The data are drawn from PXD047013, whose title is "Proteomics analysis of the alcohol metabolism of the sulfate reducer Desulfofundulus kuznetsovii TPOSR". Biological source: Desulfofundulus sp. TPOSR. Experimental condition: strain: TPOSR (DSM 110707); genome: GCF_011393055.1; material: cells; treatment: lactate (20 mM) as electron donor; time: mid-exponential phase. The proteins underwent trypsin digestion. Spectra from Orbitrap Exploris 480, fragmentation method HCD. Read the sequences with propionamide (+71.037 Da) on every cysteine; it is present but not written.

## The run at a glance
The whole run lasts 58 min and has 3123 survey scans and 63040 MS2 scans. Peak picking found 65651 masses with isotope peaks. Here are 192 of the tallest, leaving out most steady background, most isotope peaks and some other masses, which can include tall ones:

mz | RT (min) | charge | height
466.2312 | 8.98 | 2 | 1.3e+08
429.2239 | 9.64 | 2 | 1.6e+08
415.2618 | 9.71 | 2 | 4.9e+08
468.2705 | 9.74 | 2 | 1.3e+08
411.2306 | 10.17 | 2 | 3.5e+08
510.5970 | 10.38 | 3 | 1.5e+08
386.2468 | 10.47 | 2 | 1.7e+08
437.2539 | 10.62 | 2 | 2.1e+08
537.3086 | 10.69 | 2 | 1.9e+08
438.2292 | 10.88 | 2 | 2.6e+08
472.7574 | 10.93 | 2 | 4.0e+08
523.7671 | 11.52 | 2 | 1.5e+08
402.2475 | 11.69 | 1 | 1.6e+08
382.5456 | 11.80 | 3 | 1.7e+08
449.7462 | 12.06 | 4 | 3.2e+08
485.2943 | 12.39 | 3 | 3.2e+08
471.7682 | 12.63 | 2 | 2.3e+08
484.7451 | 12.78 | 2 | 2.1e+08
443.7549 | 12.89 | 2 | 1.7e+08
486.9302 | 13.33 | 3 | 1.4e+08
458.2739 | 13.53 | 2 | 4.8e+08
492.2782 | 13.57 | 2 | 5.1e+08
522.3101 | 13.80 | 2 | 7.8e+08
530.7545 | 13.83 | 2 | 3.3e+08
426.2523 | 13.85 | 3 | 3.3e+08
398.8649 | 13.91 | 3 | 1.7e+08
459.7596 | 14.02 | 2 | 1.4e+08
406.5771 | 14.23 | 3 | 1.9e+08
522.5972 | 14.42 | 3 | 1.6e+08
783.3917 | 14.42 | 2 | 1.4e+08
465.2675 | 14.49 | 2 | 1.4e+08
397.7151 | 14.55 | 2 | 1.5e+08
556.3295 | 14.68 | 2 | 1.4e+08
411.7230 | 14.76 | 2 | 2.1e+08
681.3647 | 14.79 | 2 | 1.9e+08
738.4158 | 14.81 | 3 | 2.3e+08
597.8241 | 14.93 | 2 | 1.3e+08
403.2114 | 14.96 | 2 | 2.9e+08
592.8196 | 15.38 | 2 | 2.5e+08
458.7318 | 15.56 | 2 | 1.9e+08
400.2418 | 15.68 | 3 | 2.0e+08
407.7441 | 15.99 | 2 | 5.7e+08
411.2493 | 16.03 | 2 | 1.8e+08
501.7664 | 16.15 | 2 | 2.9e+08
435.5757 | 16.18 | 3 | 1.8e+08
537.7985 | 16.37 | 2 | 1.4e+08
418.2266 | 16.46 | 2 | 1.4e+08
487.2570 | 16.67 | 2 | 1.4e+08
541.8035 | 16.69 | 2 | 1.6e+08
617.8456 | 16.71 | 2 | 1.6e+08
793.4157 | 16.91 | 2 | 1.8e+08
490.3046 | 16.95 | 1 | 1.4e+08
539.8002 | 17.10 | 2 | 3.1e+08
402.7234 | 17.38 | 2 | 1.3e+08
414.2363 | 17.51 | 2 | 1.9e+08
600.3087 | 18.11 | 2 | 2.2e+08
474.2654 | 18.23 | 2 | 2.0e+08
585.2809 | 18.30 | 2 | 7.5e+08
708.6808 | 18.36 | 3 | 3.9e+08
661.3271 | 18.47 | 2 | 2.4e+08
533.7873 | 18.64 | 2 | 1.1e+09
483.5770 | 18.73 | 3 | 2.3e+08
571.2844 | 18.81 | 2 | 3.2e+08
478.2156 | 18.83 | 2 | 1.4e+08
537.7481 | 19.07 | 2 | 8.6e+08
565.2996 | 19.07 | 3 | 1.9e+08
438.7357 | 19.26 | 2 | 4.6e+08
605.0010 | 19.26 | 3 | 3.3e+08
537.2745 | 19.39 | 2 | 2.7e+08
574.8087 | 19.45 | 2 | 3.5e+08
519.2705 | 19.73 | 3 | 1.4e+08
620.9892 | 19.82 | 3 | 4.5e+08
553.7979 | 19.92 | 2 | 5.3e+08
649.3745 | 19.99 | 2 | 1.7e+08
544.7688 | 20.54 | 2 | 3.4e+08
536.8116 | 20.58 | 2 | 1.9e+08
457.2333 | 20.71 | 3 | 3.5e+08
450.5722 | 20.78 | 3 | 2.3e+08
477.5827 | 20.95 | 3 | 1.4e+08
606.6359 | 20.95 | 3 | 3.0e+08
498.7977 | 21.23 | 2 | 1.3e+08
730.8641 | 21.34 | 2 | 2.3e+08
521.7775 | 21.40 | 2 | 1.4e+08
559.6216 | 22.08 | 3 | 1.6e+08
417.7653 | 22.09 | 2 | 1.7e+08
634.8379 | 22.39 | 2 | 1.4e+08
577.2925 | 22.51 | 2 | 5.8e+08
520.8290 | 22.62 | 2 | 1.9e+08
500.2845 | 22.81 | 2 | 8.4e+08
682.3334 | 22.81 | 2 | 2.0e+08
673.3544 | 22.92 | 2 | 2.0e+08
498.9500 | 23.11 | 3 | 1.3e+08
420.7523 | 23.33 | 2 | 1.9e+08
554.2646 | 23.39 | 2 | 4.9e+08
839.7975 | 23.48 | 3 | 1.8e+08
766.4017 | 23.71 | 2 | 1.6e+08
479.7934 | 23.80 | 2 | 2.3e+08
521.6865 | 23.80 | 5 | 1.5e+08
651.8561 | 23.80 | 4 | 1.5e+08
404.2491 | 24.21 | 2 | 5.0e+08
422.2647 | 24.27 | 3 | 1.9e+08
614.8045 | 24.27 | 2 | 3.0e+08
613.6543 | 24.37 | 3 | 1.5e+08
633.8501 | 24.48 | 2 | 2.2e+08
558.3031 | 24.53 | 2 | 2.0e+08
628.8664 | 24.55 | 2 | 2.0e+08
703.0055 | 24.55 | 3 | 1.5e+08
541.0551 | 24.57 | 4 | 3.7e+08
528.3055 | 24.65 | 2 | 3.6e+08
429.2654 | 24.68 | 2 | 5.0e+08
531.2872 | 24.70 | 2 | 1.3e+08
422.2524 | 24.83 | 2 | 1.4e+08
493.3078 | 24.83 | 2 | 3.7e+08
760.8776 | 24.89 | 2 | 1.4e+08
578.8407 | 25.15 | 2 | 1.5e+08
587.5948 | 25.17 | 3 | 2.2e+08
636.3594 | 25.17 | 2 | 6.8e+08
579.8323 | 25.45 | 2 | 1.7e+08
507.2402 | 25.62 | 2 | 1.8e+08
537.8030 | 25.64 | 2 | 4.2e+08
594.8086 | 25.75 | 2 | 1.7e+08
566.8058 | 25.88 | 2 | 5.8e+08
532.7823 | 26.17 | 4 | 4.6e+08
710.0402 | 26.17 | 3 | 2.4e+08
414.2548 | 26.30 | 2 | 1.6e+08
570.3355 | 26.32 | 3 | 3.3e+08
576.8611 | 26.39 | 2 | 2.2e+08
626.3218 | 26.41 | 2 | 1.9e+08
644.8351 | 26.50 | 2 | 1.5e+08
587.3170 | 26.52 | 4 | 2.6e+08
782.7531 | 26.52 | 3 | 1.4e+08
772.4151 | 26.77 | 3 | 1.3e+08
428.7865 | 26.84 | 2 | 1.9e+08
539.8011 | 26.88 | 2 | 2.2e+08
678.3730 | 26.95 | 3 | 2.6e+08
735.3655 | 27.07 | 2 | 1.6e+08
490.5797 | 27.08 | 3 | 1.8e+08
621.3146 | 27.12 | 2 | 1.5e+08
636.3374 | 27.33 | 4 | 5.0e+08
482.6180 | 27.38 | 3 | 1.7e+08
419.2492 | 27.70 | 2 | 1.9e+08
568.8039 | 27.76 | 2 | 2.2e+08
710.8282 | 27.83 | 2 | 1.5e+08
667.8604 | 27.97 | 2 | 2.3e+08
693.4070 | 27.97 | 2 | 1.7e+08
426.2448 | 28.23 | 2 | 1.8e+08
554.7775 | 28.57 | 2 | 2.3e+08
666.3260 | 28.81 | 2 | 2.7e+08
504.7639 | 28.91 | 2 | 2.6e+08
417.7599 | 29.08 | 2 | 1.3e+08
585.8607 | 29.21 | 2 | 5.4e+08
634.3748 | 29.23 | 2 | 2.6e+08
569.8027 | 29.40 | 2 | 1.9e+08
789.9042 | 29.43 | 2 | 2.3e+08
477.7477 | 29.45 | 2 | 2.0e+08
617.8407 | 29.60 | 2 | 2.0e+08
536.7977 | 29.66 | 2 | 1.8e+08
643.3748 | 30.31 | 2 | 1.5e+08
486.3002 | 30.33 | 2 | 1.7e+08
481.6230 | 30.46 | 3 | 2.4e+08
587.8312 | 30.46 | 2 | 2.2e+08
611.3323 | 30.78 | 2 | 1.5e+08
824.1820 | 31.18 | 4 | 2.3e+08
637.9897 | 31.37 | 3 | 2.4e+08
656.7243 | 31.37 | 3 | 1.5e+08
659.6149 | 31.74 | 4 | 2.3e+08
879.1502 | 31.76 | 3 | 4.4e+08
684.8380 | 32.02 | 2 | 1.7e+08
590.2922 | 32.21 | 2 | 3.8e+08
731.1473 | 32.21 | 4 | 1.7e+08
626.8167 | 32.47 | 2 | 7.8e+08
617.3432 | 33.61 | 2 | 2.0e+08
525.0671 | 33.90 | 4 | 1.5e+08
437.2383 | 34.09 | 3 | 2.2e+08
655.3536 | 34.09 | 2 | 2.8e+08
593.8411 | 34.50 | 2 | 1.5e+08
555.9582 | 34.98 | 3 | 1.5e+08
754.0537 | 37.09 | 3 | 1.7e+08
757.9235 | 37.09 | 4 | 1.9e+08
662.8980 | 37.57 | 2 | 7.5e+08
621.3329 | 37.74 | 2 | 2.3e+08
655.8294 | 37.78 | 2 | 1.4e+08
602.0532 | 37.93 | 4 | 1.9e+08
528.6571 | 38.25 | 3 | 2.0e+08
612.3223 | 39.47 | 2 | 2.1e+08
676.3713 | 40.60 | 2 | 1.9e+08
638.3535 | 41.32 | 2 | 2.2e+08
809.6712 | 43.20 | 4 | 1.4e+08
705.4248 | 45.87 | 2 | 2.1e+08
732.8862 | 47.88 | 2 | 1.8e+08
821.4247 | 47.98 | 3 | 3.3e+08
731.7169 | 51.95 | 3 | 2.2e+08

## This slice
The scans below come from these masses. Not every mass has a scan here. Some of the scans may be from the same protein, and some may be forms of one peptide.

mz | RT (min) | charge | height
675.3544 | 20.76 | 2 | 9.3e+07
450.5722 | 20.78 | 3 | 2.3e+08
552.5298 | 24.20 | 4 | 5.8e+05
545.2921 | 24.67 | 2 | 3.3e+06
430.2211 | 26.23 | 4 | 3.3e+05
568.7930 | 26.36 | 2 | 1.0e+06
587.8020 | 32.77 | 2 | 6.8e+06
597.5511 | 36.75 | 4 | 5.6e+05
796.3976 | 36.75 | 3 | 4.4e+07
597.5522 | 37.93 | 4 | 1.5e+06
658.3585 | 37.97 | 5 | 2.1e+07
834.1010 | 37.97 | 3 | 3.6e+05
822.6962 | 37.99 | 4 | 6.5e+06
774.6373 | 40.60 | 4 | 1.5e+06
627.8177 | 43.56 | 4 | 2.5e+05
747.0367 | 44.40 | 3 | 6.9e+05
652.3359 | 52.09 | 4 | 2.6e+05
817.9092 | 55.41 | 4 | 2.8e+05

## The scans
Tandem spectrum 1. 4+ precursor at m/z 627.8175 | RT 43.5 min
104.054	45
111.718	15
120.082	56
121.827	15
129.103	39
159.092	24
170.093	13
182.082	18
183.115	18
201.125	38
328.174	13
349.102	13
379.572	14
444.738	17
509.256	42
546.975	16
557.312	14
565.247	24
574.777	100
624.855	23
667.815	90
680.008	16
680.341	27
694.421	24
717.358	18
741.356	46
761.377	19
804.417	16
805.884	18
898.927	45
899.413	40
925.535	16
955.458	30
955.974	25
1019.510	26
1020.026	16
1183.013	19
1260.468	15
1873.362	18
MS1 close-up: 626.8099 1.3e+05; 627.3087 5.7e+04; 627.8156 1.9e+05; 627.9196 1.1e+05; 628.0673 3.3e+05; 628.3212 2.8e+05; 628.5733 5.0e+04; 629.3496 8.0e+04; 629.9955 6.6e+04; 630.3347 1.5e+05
Proposed peptide: EVIEKIWEFWMEEGKNRER 99%
From: a variant or close relative of Dissimilatory sulfite reductase alpha subunit (SAMN02745219_00872, A0A1M6D9M2, Desulfofundulus thermosubterraneus)
Fragment ions:
- 574.777: y9++
- 667.815: y10++
- 120.082: Imm-F
- 741.356: y11++
- 898.927: y13++
- 104.054: Imm-M
- 509.256: y8++
- 201.125: a2
- 955.458: y14++
- 680.341: y15+++ M+1
- 1019.510: y15++
- 159.092: Imm-W
- 694.421: b6-H2O
- 805.884: y12++
- 444.738: y7++
- 680.008: y15+++
- 557.312: EKIW internal

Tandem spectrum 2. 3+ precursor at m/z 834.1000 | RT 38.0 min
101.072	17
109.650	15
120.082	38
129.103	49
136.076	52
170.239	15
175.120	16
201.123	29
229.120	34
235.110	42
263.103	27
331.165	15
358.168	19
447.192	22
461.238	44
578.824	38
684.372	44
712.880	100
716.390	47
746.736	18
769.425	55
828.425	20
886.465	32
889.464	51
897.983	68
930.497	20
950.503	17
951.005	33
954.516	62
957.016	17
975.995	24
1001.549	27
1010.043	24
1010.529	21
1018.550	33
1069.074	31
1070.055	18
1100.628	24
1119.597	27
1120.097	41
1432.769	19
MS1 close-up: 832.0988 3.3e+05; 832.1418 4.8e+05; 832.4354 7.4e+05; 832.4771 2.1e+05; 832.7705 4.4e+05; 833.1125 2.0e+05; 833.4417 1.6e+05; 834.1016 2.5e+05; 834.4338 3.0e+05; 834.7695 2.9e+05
Proposed peptide: VEELEKGPWPSFVADAKQEALR as its M+1 isotope 90%
From: Dissimilatory sulfite reductase alpha subunit (SAMN02745219_00872, A0A1M6D9M2, Desulfofundulus thermosubterraneus)
Fragment ions:
- 716.390: y13++
- 120.082: Imm-F
- 229.120: b2
- 951.005: y17++ M+1
- 886.465: y16++
- 201.123: a2
- 1001.549: y9
- 1100.628: y10
- 930.497: y8
- 358.168: b3
- 950.503: y17++
- 101.072: Imm-Q
- 175.120: y1

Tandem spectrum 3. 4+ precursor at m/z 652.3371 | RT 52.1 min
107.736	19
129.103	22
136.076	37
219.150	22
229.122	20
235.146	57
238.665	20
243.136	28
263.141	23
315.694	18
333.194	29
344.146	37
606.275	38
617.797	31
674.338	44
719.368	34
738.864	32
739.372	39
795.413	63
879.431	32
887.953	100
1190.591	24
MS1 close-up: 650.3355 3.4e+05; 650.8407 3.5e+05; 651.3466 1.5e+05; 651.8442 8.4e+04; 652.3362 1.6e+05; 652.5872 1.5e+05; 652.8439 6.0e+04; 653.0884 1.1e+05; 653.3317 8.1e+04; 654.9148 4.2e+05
Proposed peptide: YVVEDLLGQLELSFKDGETHWK 90%
From: Dissimilatory sulfite reductase alpha subunit (SAMN02745219_00872, A0A1M6D9M2, Desulfofundulus thermosubterraneus)
Fragment ions:
- 887.953: y15++
- 795.413: y13++
- 235.146: a2
- 674.338: y11++
- 739.372: y12++ M+1
- 606.275: b5
- 136.076: Imm-Y
- 344.146: VED internal
- 719.368: b6
- 879.431: y15-NH3++
- 738.864: y12++
- 617.797: y10++
- 333.194: y2
- 243.136: LE internal
- 263.141: b2
- 129.103: y1-H2O

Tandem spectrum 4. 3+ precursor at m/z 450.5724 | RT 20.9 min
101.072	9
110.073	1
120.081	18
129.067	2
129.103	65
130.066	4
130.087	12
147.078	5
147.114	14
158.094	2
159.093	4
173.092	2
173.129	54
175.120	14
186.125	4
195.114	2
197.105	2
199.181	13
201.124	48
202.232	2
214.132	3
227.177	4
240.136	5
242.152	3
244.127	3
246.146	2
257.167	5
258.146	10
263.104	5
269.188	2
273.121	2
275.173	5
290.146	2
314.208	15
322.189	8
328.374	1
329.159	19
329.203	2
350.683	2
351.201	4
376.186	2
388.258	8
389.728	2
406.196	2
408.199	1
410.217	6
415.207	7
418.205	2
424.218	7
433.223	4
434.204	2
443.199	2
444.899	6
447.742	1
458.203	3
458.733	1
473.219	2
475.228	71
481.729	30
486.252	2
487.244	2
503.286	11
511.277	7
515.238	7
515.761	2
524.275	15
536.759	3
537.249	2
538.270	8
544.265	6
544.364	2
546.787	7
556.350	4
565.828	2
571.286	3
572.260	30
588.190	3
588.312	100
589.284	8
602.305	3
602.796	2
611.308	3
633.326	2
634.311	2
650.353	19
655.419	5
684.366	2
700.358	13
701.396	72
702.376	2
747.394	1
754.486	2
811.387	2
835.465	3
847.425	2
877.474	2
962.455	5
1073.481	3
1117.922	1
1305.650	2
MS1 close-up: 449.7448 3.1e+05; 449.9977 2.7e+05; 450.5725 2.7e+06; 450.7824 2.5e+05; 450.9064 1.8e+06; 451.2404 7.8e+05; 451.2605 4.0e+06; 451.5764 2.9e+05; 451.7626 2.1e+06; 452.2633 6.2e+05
Proposed peptide: GRDWGKFDIQK 99%
From: a variant or close relative of Dissimilatory sulfite reductase alpha subunit (SAMN02745219_00872, A0A1M6D9M2, Desulfofundulus thermosubterraneus)
Fragment ions:
- 129.103: y1-H2O
- 572.260: b5
- 481.729: b8++
- 329.159: b3
- 650.353: y5
- 120.081: Imm-F
- 147.114: y1
- 700.358: b6
- 130.087: y1-NH3
- 503.286: y4
- 258.146: y2-NH3
- 101.072: Imm-Q
- 538.270: b9++
- 388.258: y3
- 424.218: b7++
- 511.277: y8++
- 515.238: b4
- 415.207: b7-H2O++
- 544.265: a5
- 444.899: precursor-NH3+++
- 962.455: b8
- 275.173: y2
- 159.093: Imm-W
- 602.305: b10++
- 214.132: b2
- 835.465: y7
- 487.244: a4
- 486.252: y4-NH3
- 633.326: y5-NH3
- 197.105: b2-NH3
- 847.425: b7
- 376.186: FDI internal
- 350.683: b6++
- 389.728: y6++
- 473.219: b8-NH3++

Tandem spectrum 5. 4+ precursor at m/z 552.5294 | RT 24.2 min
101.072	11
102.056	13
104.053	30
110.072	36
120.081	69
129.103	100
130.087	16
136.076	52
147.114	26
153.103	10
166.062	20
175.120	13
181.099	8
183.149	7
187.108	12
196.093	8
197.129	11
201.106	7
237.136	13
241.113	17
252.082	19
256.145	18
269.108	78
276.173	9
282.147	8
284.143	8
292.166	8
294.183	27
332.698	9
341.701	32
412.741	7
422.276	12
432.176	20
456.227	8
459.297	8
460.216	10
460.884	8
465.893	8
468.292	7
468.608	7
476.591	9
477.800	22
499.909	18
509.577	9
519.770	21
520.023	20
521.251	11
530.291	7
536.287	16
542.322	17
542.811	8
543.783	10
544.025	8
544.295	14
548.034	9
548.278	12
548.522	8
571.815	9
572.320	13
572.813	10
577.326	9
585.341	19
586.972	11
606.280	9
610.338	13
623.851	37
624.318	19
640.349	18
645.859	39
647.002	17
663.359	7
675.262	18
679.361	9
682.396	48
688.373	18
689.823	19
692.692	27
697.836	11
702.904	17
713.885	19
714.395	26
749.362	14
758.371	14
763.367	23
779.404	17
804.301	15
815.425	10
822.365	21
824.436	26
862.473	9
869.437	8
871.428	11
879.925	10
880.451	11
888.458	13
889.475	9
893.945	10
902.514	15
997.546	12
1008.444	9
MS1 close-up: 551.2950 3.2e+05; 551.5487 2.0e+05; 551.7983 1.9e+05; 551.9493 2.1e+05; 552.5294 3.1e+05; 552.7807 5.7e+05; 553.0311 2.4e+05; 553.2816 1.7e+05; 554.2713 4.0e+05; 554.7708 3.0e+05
Proposed peptide: MHYQDELHRPAFPYKFK 99%
From: Dissimilatory sulfite reductase alpha subunit (SAMN02745219_00872, A0A1M6D9M2, Desulfofundulus thermosubterraneus)
Fragment ions:
- 129.103: y1-H2O
- 269.108: b2
- 120.081: Imm-F
- 136.076: Imm-Y
- 682.396: y5
- 645.859: y10++
- 110.072: Imm-H
- 341.701: y5++
- 104.053: Imm-M
- 294.183: y2
- 692.692: y16+++
- 147.114: y1
- 824.436: y13++
- 763.367: b12++
- 519.770: y16++++
- 432.176: b3
- 520.023: y16++++ M+1
- 585.341: y4
- 689.823: b11++
- 675.262: b5
- 647.002: y15+++
- 241.113: a2
- 536.287: FPYK internal
- 130.087: y1-NH3
- 804.301: b6
- 888.458: y14++
- 102.056: Imm-E
- 422.276: y3
- 548.278: precursor-NH3++++
- 997.546: y8
- 101.072: Imm-Q
- 460.216: b11+++
- 815.425: y13-H2O++
- 276.173: y2-H2O
- 577.326: y9++
- 548.034: precursor-H2O++++
- 292.166: YK internal
- 468.608: y11+++

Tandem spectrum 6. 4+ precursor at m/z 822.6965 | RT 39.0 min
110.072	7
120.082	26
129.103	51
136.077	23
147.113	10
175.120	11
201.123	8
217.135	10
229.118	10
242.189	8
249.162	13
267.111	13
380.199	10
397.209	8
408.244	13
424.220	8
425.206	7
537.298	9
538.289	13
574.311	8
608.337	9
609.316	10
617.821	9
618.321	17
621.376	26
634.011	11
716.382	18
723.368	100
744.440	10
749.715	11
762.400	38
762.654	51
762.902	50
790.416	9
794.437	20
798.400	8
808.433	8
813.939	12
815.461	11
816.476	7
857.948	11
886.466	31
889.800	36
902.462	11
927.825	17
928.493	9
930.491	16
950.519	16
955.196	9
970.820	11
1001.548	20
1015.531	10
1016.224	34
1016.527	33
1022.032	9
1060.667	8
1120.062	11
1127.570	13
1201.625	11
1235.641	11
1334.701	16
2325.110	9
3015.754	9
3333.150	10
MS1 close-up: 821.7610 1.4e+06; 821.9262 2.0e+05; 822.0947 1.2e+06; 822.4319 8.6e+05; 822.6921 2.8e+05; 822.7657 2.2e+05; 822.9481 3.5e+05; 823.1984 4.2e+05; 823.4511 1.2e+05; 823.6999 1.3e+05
Proposed peptide: IKHEIPAVEELEKGPWPSFVADAKQEALR 90%
From: Dissimilatory sulfite reductase alpha subunit (SAMN02745219_00872, A0A1M6D9M2, Desulfofundulus thermosubterraneus)
Fragment ions:
- 762.654: y27++++ M+1
- 762.902: y27++++ M+2
- 762.400: y27++++
- 889.800: y24+++
- 886.466: y16++
- 120.082: Imm-F
- 621.376: b5
- 1001.548: y9
- 716.382: y13++
- 930.491: y8
- 1334.701: y12
- 950.519: y17++
- 408.244: y7++
- 1127.570: y20-NH3++
- 815.461: y7
- 857.948: y15++
- 175.120: y1
- 634.011: y17+++
- 744.440: y6
- 397.209: PAVE internal
- 242.189: b2
- 110.072: Imm-H

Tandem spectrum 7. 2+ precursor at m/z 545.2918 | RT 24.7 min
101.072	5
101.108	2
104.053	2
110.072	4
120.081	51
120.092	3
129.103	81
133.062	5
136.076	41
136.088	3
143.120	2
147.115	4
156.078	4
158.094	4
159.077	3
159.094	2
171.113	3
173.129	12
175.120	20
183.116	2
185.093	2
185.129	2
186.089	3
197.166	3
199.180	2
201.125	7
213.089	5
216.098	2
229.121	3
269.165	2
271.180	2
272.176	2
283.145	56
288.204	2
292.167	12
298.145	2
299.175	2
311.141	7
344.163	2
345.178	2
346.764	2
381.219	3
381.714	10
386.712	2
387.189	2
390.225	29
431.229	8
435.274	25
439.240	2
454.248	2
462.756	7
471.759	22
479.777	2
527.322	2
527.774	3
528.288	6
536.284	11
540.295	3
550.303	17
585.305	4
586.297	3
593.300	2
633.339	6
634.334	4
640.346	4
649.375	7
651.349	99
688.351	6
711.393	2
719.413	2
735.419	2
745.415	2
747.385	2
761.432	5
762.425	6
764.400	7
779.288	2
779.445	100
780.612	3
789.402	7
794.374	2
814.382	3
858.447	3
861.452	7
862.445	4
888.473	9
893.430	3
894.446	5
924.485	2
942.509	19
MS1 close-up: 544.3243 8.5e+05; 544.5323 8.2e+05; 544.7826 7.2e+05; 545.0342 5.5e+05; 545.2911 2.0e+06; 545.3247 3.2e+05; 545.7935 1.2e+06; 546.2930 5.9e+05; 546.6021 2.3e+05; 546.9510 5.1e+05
Proposed peptide: FYKTDFLR 99%
From: a variant or close relative of Dissimilatory sulfite reductase alpha subunit (SAMN02745219_00872, A0A1M6D9M2, Desulfofundulus thermosubterraneus)
Fragment ions:
- 779.445: y6
- 651.349: y5
- 283.145: a2
- 120.081: Imm-F
- 136.076: Imm-Y
- 390.225: y6++
- 435.274: y3
- 471.759: y7++
- 175.120: y1
- 942.509: y7
- 550.303: y4
- 292.167: YK internal
- 536.284: precursor-H2O++
- 381.714: y6-NH3++
- 311.141: b2
- 462.756: y7-H2O++
- 633.339: y5-H2O
- 762.425: y6-NH3
- 761.432: y6-H2O
- 158.094: y1-NH3
- 381.219: y6-H2O++
- 271.180: y2-NH3
- 101.108: Imm-K
- 439.240: b3
- 345.178: KTD internal
- 288.204: y2

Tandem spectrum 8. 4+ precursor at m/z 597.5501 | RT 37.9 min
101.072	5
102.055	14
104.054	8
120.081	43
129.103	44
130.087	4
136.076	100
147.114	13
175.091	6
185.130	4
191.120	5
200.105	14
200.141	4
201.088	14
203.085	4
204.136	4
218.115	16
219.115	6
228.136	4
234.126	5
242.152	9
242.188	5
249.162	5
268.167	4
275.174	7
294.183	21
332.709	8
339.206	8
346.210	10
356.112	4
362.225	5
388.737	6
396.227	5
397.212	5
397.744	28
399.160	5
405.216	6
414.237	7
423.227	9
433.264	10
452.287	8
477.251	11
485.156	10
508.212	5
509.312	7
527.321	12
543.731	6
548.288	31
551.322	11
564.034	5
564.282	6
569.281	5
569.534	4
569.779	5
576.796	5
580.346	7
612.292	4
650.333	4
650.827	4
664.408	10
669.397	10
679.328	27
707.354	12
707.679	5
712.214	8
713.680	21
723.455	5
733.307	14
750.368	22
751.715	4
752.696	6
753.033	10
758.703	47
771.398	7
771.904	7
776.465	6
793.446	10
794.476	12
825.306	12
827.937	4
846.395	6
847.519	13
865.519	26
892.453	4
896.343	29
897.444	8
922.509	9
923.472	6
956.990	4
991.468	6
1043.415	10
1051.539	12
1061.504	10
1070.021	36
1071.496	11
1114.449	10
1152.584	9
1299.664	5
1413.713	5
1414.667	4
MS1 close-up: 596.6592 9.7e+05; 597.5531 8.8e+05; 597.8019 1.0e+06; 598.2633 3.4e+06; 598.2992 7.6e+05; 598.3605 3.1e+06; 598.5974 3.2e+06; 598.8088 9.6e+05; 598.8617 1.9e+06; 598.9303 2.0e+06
Proposed peptide: IYT(-h2o)DEELKNFTEEELKEFK 45% or IYTD(-h2o)EELKNFTEEELKEFK 30% or IYTDE(-h2o)ELKNFTEEELKEFK 5% or something unlisted 20%
The site of the modification is ambiguous.
From: Dissimilatory sulfite reductase alpha subunit (SAMN02745219_00872, A0A1M6D9M2, Desulfofundulus thermosubterraneus)
Fragment ions (top candidate):
- 136.076: Imm-Y
- 758.703: y18+++
- 129.103: y1-H2O
- 120.081: Imm-F
- 294.183: y2
- 733.307: b6
- 102.055: Imm-E
- 147.114: y1
- 707.354: y11++
- 1051.539: y8
- 1071.496: b9-NH3
- 551.322: y4
- 664.408: y5
- 793.446: y6
- 1152.584: y9
- 922.509: y7
- 423.227: y3
- 332.709: y5++
- 771.904: y12++ M+1
- 771.398: y12++
- 405.216: y3-H2O
- 846.395: b7
- 249.162: a2
- 1299.664: y10
- 576.796: y9++
- 1413.713: y11
- 569.281: y18++++
- 827.937: y13++
- 130.087: y1-NH3
- 892.453: y14++
- 569.534: y18++++ M+1
- 956.990: y15++
- 650.333: y10++

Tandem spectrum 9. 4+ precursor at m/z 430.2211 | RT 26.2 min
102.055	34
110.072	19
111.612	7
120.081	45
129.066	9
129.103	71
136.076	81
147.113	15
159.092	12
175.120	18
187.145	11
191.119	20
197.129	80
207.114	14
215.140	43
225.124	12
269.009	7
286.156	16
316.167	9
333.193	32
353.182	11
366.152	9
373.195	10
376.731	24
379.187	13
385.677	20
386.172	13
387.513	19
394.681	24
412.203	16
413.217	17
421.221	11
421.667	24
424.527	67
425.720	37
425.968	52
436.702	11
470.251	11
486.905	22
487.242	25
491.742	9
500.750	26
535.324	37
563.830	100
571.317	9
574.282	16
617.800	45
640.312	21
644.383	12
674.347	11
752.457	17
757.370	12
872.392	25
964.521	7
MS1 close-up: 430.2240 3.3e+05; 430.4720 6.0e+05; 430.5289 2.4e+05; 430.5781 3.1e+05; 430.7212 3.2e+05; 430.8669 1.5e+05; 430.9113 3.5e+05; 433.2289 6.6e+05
Compared with scan 3, this peptide measures about 888.46 Da lighter. Shared peaks include scan 3's y2, y10++ and y11++.
Proposed peptide: QLELSFKDGETHWK 99%
From: Dissimilatory sulfite reductase alpha subunit (SAMN02745219_00872, A0A1M6D9M2, Desulfofundulus thermosubterraneus)
Fragment ions:
- 129.103: y1-H2O
- 425.968: precursor-NH3++++
- 617.800: y10++
- 120.081: Imm-F
- 425.720: precursor-H2O++++
- 102.055: Imm-E
- 333.193: y2
- 500.750: y8++
- 872.392: y7
- 110.072: Imm-H
- 412.203: y10+++
- 286.156: y4++
- 574.282: b10++
- 147.113: y1
- 379.187: y6++
- 757.370: y6
- 159.092: Imm-W
- 225.124: b2-NH3
- 436.702: y7++
- 674.347: y11++
- 470.251: y3
- 353.182: b3-H2O
- 571.317: b5
- 491.742: y8-H2O++
- 316.167: y2-NH3

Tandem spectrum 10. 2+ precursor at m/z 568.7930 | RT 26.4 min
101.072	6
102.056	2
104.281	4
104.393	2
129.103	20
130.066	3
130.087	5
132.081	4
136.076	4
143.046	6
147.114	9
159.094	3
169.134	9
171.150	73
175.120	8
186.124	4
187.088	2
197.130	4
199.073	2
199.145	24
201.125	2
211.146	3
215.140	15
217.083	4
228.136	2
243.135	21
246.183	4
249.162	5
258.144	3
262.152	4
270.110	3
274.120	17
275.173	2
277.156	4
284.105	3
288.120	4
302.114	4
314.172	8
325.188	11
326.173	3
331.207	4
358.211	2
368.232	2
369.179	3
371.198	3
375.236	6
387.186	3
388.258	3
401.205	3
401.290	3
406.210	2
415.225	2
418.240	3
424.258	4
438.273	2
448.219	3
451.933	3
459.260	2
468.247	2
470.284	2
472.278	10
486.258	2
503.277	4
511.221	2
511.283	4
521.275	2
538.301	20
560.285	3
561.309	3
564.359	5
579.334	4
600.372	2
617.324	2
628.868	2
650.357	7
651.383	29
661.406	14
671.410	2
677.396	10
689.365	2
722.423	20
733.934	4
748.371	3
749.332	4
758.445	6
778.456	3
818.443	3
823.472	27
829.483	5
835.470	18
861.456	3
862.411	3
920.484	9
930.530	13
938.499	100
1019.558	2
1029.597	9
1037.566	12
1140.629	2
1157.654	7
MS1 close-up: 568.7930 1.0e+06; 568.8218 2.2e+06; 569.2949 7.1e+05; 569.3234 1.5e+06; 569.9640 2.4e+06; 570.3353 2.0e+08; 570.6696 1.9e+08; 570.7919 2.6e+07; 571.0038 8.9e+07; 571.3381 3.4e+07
Compared with scan 4, this peptide measures about 213.12 Da lighter. The peaks in common include that scan's y1, y2, y3, y4, y5, y7 and y8++. Shifted by that mass: scan 4's b4 to 302.114 (b2 here), b8 to 749.332 (b6 here).
Proposed peptide: DWGKFDIQK 99%
From: a variant or close relative of Dissimilatory sulfite reductase alpha subunit (SAMN02745219_00872, A0A1M6D9M2, Desulfofundulus thermosubterraneus)
Fragment ions:
- 129.103: y1-H2O
- 835.470: y7
- 274.120: a2
- 147.114: y1
- 650.357: y5
- 101.072: Imm-Q
- 130.087: y1-NH3
- 503.277: y4
- 302.114: b2
- 511.283: y8++
- 749.332: b6
- 862.411: b7
- 258.144: y2-NH3
- 818.443: y7-NH3
- 778.456: y6
- 388.258: y3
- 159.094: Imm-W
- 418.240: y7++
- 560.285: precursor-NH3++
- 284.105: b2-H2O
- 275.173: y2
- 486.258: y4-NH3
Probable co-eluting peptide: VVDTALYLSR (2+, m/z 568.82): y1 175.120, b2 199.145, y2 262.152, b3 314.172, y3 375.236, y4 538.301, y5 651.383, y6 722.423, y7 823.472, y8 938.499, y9 1037.566

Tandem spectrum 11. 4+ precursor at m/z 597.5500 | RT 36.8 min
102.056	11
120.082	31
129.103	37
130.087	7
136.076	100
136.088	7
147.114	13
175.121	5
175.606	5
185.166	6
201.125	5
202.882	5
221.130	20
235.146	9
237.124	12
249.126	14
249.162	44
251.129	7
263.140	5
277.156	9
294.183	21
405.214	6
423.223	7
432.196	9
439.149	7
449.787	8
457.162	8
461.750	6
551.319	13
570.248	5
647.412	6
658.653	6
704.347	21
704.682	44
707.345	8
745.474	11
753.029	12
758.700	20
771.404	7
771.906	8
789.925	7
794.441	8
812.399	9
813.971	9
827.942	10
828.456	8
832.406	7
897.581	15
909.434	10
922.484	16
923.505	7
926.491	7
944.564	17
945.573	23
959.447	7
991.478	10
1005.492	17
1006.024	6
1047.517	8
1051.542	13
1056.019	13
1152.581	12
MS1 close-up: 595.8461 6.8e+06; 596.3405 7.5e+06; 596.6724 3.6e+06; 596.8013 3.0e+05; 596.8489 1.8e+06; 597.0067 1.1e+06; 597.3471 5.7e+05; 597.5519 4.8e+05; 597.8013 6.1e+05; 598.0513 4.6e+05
Proposed peptide: IYTD(-h2o)EELKNFTEEELKEFK 30% or IYTDE(-h2o)ELKNFTEEELKEFK 25% or IYTDEE(-h2o)LKNFTEEELKEFK 25% or IYT(-h2o)DEELKNFTEEELKEFK 10%
The site of the modification is ambiguous.
From: Dissimilatory sulfite reductase alpha subunit (SAMN02745219_00872, A0A1M6D9M2, Desulfofundulus thermosubterraneus)
Fragment ions (top candidate):
- 136.076: Imm-Y
- 704.682: y17+++ M+1
- 249.162: a2
- 129.103: y1-H2O
- 120.082: Imm-F
- 704.347: y17+++
- 294.183: y2
- 221.130: FT-CO internal
- 758.700: y18+++
- 1005.492: y16++
- 922.484: y7
- 249.126: FT internal
- 1051.542: y8
- 1056.019: y17++
- 551.319: y4
- 147.114: y1
- 1152.581: y9
- 102.056: Imm-E
- 827.942: y13++
- 277.156: b2
- 1047.517: b17++
- 771.906: y12++ M+1
- 457.162: TD(-h2o)EE internal
- 707.345: y11++
- 771.404: y12++
- 130.087: y1-NH3
- 423.223: y3
- 405.214: y3-H2O
- 461.750: y7++

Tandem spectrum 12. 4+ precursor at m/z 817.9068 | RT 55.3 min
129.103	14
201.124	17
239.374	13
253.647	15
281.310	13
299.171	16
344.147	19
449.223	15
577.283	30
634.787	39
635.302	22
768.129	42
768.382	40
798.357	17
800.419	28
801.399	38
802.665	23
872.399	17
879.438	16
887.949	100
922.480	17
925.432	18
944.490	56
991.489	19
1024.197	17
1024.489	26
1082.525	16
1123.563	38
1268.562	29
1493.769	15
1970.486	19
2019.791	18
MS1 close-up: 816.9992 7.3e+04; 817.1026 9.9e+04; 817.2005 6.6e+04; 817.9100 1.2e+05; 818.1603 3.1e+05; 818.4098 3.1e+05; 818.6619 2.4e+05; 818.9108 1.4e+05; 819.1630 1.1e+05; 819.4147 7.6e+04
Proposed peptide: M(ox)MIDRYVVEDLLGQLELSFKDGETHWK 50% or MM(ox)IDRYVVEDLLGQLELSFKDGETHWK 40%
The site of the modification is ambiguous.
From: Dissimilatory sulfite reductase alpha subunit (SAMN02745219_00872, A0A1M6D9M2, Desulfofundulus thermosubterraneus)
Fragment ions (top candidate):
- 887.949: y15++
- 944.490: y16++
- 634.787: b10++
- 577.283: b9++
- 1268.562: b10
- 1024.489: b8
- 344.147: VED internal
- 925.432: b7
- 872.399: y7
- 201.124: LS internal
- 879.438: y15-NH3++
- 299.171: LGQ internal
- 129.103: y1-H2O

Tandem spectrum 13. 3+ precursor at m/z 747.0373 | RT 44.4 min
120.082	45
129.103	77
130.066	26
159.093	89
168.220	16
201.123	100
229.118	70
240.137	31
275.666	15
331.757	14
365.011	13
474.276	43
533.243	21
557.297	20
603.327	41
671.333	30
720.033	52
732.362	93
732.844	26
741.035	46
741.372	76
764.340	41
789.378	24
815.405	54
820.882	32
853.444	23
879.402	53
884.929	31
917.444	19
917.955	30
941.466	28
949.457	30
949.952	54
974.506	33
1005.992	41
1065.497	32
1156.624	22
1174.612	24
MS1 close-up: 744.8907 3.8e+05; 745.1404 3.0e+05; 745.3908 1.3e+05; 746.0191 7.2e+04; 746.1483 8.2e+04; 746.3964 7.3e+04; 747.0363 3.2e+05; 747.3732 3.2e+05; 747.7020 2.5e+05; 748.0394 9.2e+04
Against scan 1, the neutral mass is about 269.15 Da lighter. Moved by the same mass, divided by the ion's charge: that scan's y10++ to 533.243 (y8++ here), y13++ to 764.340 (y11++ here), y14++ to 820.882 (y12++ here), y15++ to 884.929 (y13++ here).
Proposed peptide: EVIEKIWEFWM(ox)EEGKNR 99%
From: a variant or close relative of Dissimilatory sulfite reductase alpha subunit (SAMN02745219_00872, A0A1M6D9M2, Desulfofundulus thermosubterraneus)
Fragment ions:
- 201.123: a2
- 732.362: y6
- 159.093: Imm-W
- 741.372: precursor-H2O+++ M+1
- 229.118: b2
- 815.405: y7-CH4SO
- 949.952: y14++ M+1
- 879.402: y7
- 741.035: precursor-H2O+++
- 120.082: Imm-F
- 474.276: y4
- 1005.992: y15++
- 603.327: y5
- 764.340: y11++
- 820.882: y12++
- 1065.497: y8
- 884.929: y13++
- 949.457: y14++
- 1174.612: b9
- 1156.624: b9-H2O
- 533.243: y8++

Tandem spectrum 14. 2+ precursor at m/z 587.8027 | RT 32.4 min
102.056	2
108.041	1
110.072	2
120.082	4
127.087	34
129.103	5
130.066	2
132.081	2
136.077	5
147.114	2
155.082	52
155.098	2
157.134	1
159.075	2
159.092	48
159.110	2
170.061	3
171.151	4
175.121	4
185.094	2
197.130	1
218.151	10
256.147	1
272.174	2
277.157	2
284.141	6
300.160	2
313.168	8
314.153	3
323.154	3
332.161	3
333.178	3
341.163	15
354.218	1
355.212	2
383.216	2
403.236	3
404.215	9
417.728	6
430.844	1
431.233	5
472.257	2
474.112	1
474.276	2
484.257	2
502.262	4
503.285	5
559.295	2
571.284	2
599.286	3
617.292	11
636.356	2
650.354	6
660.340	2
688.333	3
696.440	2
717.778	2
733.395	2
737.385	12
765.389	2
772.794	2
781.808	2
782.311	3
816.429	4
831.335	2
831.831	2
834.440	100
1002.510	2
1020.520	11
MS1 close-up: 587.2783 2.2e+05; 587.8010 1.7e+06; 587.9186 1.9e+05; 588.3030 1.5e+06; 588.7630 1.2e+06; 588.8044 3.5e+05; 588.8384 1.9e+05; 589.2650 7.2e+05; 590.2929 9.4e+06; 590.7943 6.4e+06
Proposed peptide: GPWPSFVADAK 99%
From: Dissimilatory sulfite reductase alpha subunit (SAMN02745219_00872, A0A1M6D9M2, Desulfofundulus thermosubterraneus)
Fragment ions:
- 834.440: y8
- 155.082: b2
- 159.092: Imm-W
- 127.087: a2
- 341.163: b3
- 737.385: y7
- 617.292: PSFVAD internal
- 1020.520: y9
- 218.151: y2
- 404.215: y4
- 313.168: a3
- 650.354: y6
- 284.141: PW internal
- 417.728: y8++
- 129.103: y1-H2O
- 431.233: PSFV internal
- 503.285: y5
- 816.429: y8-H2O
- 120.082: Imm-F
- 323.154: b3-H2O
- 332.161: PSF internal
- 333.178: y3
- 314.153: PSF-H2O internal
- 147.114: y1
- 1002.510: y9-H2O
- 559.295: y10++
- 185.094: PS internal
- 256.147: PW-CO internal

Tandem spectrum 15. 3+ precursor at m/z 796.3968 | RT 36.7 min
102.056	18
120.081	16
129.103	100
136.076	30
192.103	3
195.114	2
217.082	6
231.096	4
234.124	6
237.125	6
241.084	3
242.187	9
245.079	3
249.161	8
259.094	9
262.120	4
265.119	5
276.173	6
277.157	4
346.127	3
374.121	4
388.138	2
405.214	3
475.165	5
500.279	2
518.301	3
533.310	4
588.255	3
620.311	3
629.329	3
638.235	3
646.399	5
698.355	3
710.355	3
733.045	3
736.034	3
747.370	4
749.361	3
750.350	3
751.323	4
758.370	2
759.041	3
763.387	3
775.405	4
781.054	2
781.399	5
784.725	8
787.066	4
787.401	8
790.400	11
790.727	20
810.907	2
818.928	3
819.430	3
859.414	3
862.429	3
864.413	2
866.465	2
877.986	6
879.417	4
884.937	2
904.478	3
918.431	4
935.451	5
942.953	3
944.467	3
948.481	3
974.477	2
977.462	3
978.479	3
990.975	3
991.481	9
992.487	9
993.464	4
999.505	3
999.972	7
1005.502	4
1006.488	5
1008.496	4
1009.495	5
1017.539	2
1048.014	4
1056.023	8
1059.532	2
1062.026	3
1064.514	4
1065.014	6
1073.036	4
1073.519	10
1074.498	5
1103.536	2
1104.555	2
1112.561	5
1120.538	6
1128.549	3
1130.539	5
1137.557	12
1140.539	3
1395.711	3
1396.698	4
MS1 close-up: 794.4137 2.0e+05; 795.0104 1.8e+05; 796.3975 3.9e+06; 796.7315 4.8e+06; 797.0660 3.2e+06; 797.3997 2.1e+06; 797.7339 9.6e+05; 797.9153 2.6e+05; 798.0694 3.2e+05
Proposed peptide: unidentified

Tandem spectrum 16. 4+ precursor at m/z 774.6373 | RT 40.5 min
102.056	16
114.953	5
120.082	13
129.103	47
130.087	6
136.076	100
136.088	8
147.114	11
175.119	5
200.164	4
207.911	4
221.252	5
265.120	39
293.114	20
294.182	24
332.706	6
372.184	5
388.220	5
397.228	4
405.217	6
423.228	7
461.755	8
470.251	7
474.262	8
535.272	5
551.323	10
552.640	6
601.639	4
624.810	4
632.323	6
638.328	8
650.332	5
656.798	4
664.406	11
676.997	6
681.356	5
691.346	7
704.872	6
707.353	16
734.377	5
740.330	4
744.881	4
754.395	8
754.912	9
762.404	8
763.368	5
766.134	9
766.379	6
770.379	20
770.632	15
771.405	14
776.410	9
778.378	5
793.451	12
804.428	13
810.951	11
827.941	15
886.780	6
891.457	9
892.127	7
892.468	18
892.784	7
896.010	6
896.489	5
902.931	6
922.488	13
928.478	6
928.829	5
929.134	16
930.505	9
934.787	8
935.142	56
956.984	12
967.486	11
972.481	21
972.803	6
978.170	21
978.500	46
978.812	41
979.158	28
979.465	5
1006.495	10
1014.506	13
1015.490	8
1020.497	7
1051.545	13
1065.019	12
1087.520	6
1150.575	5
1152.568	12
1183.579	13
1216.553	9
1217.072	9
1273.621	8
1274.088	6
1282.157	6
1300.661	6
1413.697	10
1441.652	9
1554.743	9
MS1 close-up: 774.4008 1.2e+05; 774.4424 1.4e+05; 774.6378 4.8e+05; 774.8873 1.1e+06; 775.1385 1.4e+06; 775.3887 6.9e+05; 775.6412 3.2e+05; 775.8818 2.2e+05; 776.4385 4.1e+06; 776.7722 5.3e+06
Proposed peptide: YEELRIYTDEELKNFTEEELKEFK 99%
From: Dissimilatory sulfite reductase alpha subunit (SAMN02745219_00872, A0A1M6D9M2, Desulfofundulus thermosubterraneus)
Fragment ions:
- 136.076: Imm-Y
- 935.142: y22+++
- 129.103: y1-H2O
- 978.500: y23+++ M+1
- 265.120: a2
- 294.182: y2
- 972.481: b15++
- 978.170: y23+++
- 770.379: precursor-NH3++++
- 293.114: b2
- 892.468: y14++
- 707.353: y11++
- 102.056: Imm-E
- 770.632: precursor-NH3++++ M+1
- 827.941: y13++
- 771.405: y12++
- 1183.579: b9
- 922.488: y7
- 120.082: Imm-F
- 1051.545: y8
- 1014.506: y16++
- 804.428: b6
- 1152.568: y9
- 1065.019: y17++
- 793.451: y6
- 956.984: y15++
- 147.114: y1
- 967.486: b7
- 664.406: y5
- 551.323: y4
- 1413.697: y11
- 1441.652: b11
- 1554.743: b12
- 1216.553: b19++
- 776.410: y6-NH3
- 934.787: b22+++
- 762.404: y12-H2O++
- 638.328: y15+++
- 461.755: y7++
- 423.228: y3
- 691.346: b5
- 892.127: y21+++
- 405.217: y3-H2O
- 130.087: y1-NH3
- 332.706: y5++
- 1087.520: b17++
- 650.332: y10++
- 388.220: y6-H2O++
- 656.798: b10++
- 397.228: y6++

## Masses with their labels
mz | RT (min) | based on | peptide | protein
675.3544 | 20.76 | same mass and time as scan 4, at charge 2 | GRDWGKFDIQK | a variant or close relative of Dissimilatory sulfite reductase alpha subunit (A0A1M6D9M2)
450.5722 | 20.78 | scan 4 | GRDWGKFDIQK | a variant or close relative of Dissimilatory sulfite reductase alpha subunit (A0A1M6D9M2)
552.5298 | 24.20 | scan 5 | MHYQDELHRPAFPYKFK | Dissimilatory sulfite reductase alpha subunit (A0A1M6D9M2)
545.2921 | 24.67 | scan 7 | FYKTDFLR | a variant or close relative of Dissimilatory sulfite reductase alpha subunit (A0A1M6D9M2)
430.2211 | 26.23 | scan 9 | QLELSFKDGETHWK | Dissimilatory sulfite reductase alpha subunit (A0A1M6D9M2)
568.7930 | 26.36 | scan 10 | DWGKFDIQK | a variant or close relative of Dissimilatory sulfite reductase alpha subunit (A0A1M6D9M2)
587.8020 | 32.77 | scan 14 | GPWPSFVADAK | Dissimilatory sulfite reductase alpha subunit (A0A1M6D9M2)
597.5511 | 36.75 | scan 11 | IYTD(-h2o)EELKNFTEEELKEFK (site uncertain) | Dissimilatory sulfite reductase alpha subunit (A0A1M6D9M2)
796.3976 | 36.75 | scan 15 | no label | -
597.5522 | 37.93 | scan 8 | IYT(-h2o)DEELKNFTEEELKEFK (site uncertain) | Dissimilatory sulfite reductase alpha subunit (A0A1M6D9M2)
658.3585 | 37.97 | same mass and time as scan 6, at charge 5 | IKHEIPAVEELEKGPWPSFVADAKQEALR | Dissimilatory sulfite reductase alpha subunit (A0A1M6D9M2)
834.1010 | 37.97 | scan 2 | VEELEKGPWPSFVADAKQEALR as its M+1 isotope | Dissimilatory sulfite reductase alpha subunit (A0A1M6D9M2)
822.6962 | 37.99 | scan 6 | IKHEIPAVEELEKGPWPSFVADAKQEALR | Dissimilatory sulfite reductase alpha subunit (A0A1M6D9M2)
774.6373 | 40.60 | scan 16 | YEELRIYTDEELKNFTEEELKEFK | Dissimilatory sulfite reductase alpha subunit (A0A1M6D9M2)
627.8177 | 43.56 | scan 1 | EVIEKIWEFWMEEGKNRER | a variant or close relative of Dissimilatory sulfite reductase alpha subunit (A0A1M6D9M2)
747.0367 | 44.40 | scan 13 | EVIEKIWEFWM(ox)EEGKNR | a variant or close relative of Dissimilatory sulfite reductase alpha subunit (A0A1M6D9M2)
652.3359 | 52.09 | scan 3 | YVVEDLLGQLELSFKDGETHWK | Dissimilatory sulfite reductase alpha subunit (A0A1M6D9M2)
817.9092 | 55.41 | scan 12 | M(ox)MIDRYVVEDLLGQLELSFKDGETHWK (site uncertain) | Dissimilatory sulfite reductase alpha subunit (A0A1M6D9M2)

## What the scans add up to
- Scans 1, 2, 3, 4, 5, 6, 7, 8, 9, 10, 11, 12, 13, 14 and 16: 14 peptides of Dissimilatory sulfite reductase alpha subunit (SAMN02745219_00872, A0A1M6D9M2, Desulfofundulus thermosubterraneus) or of its close relatives.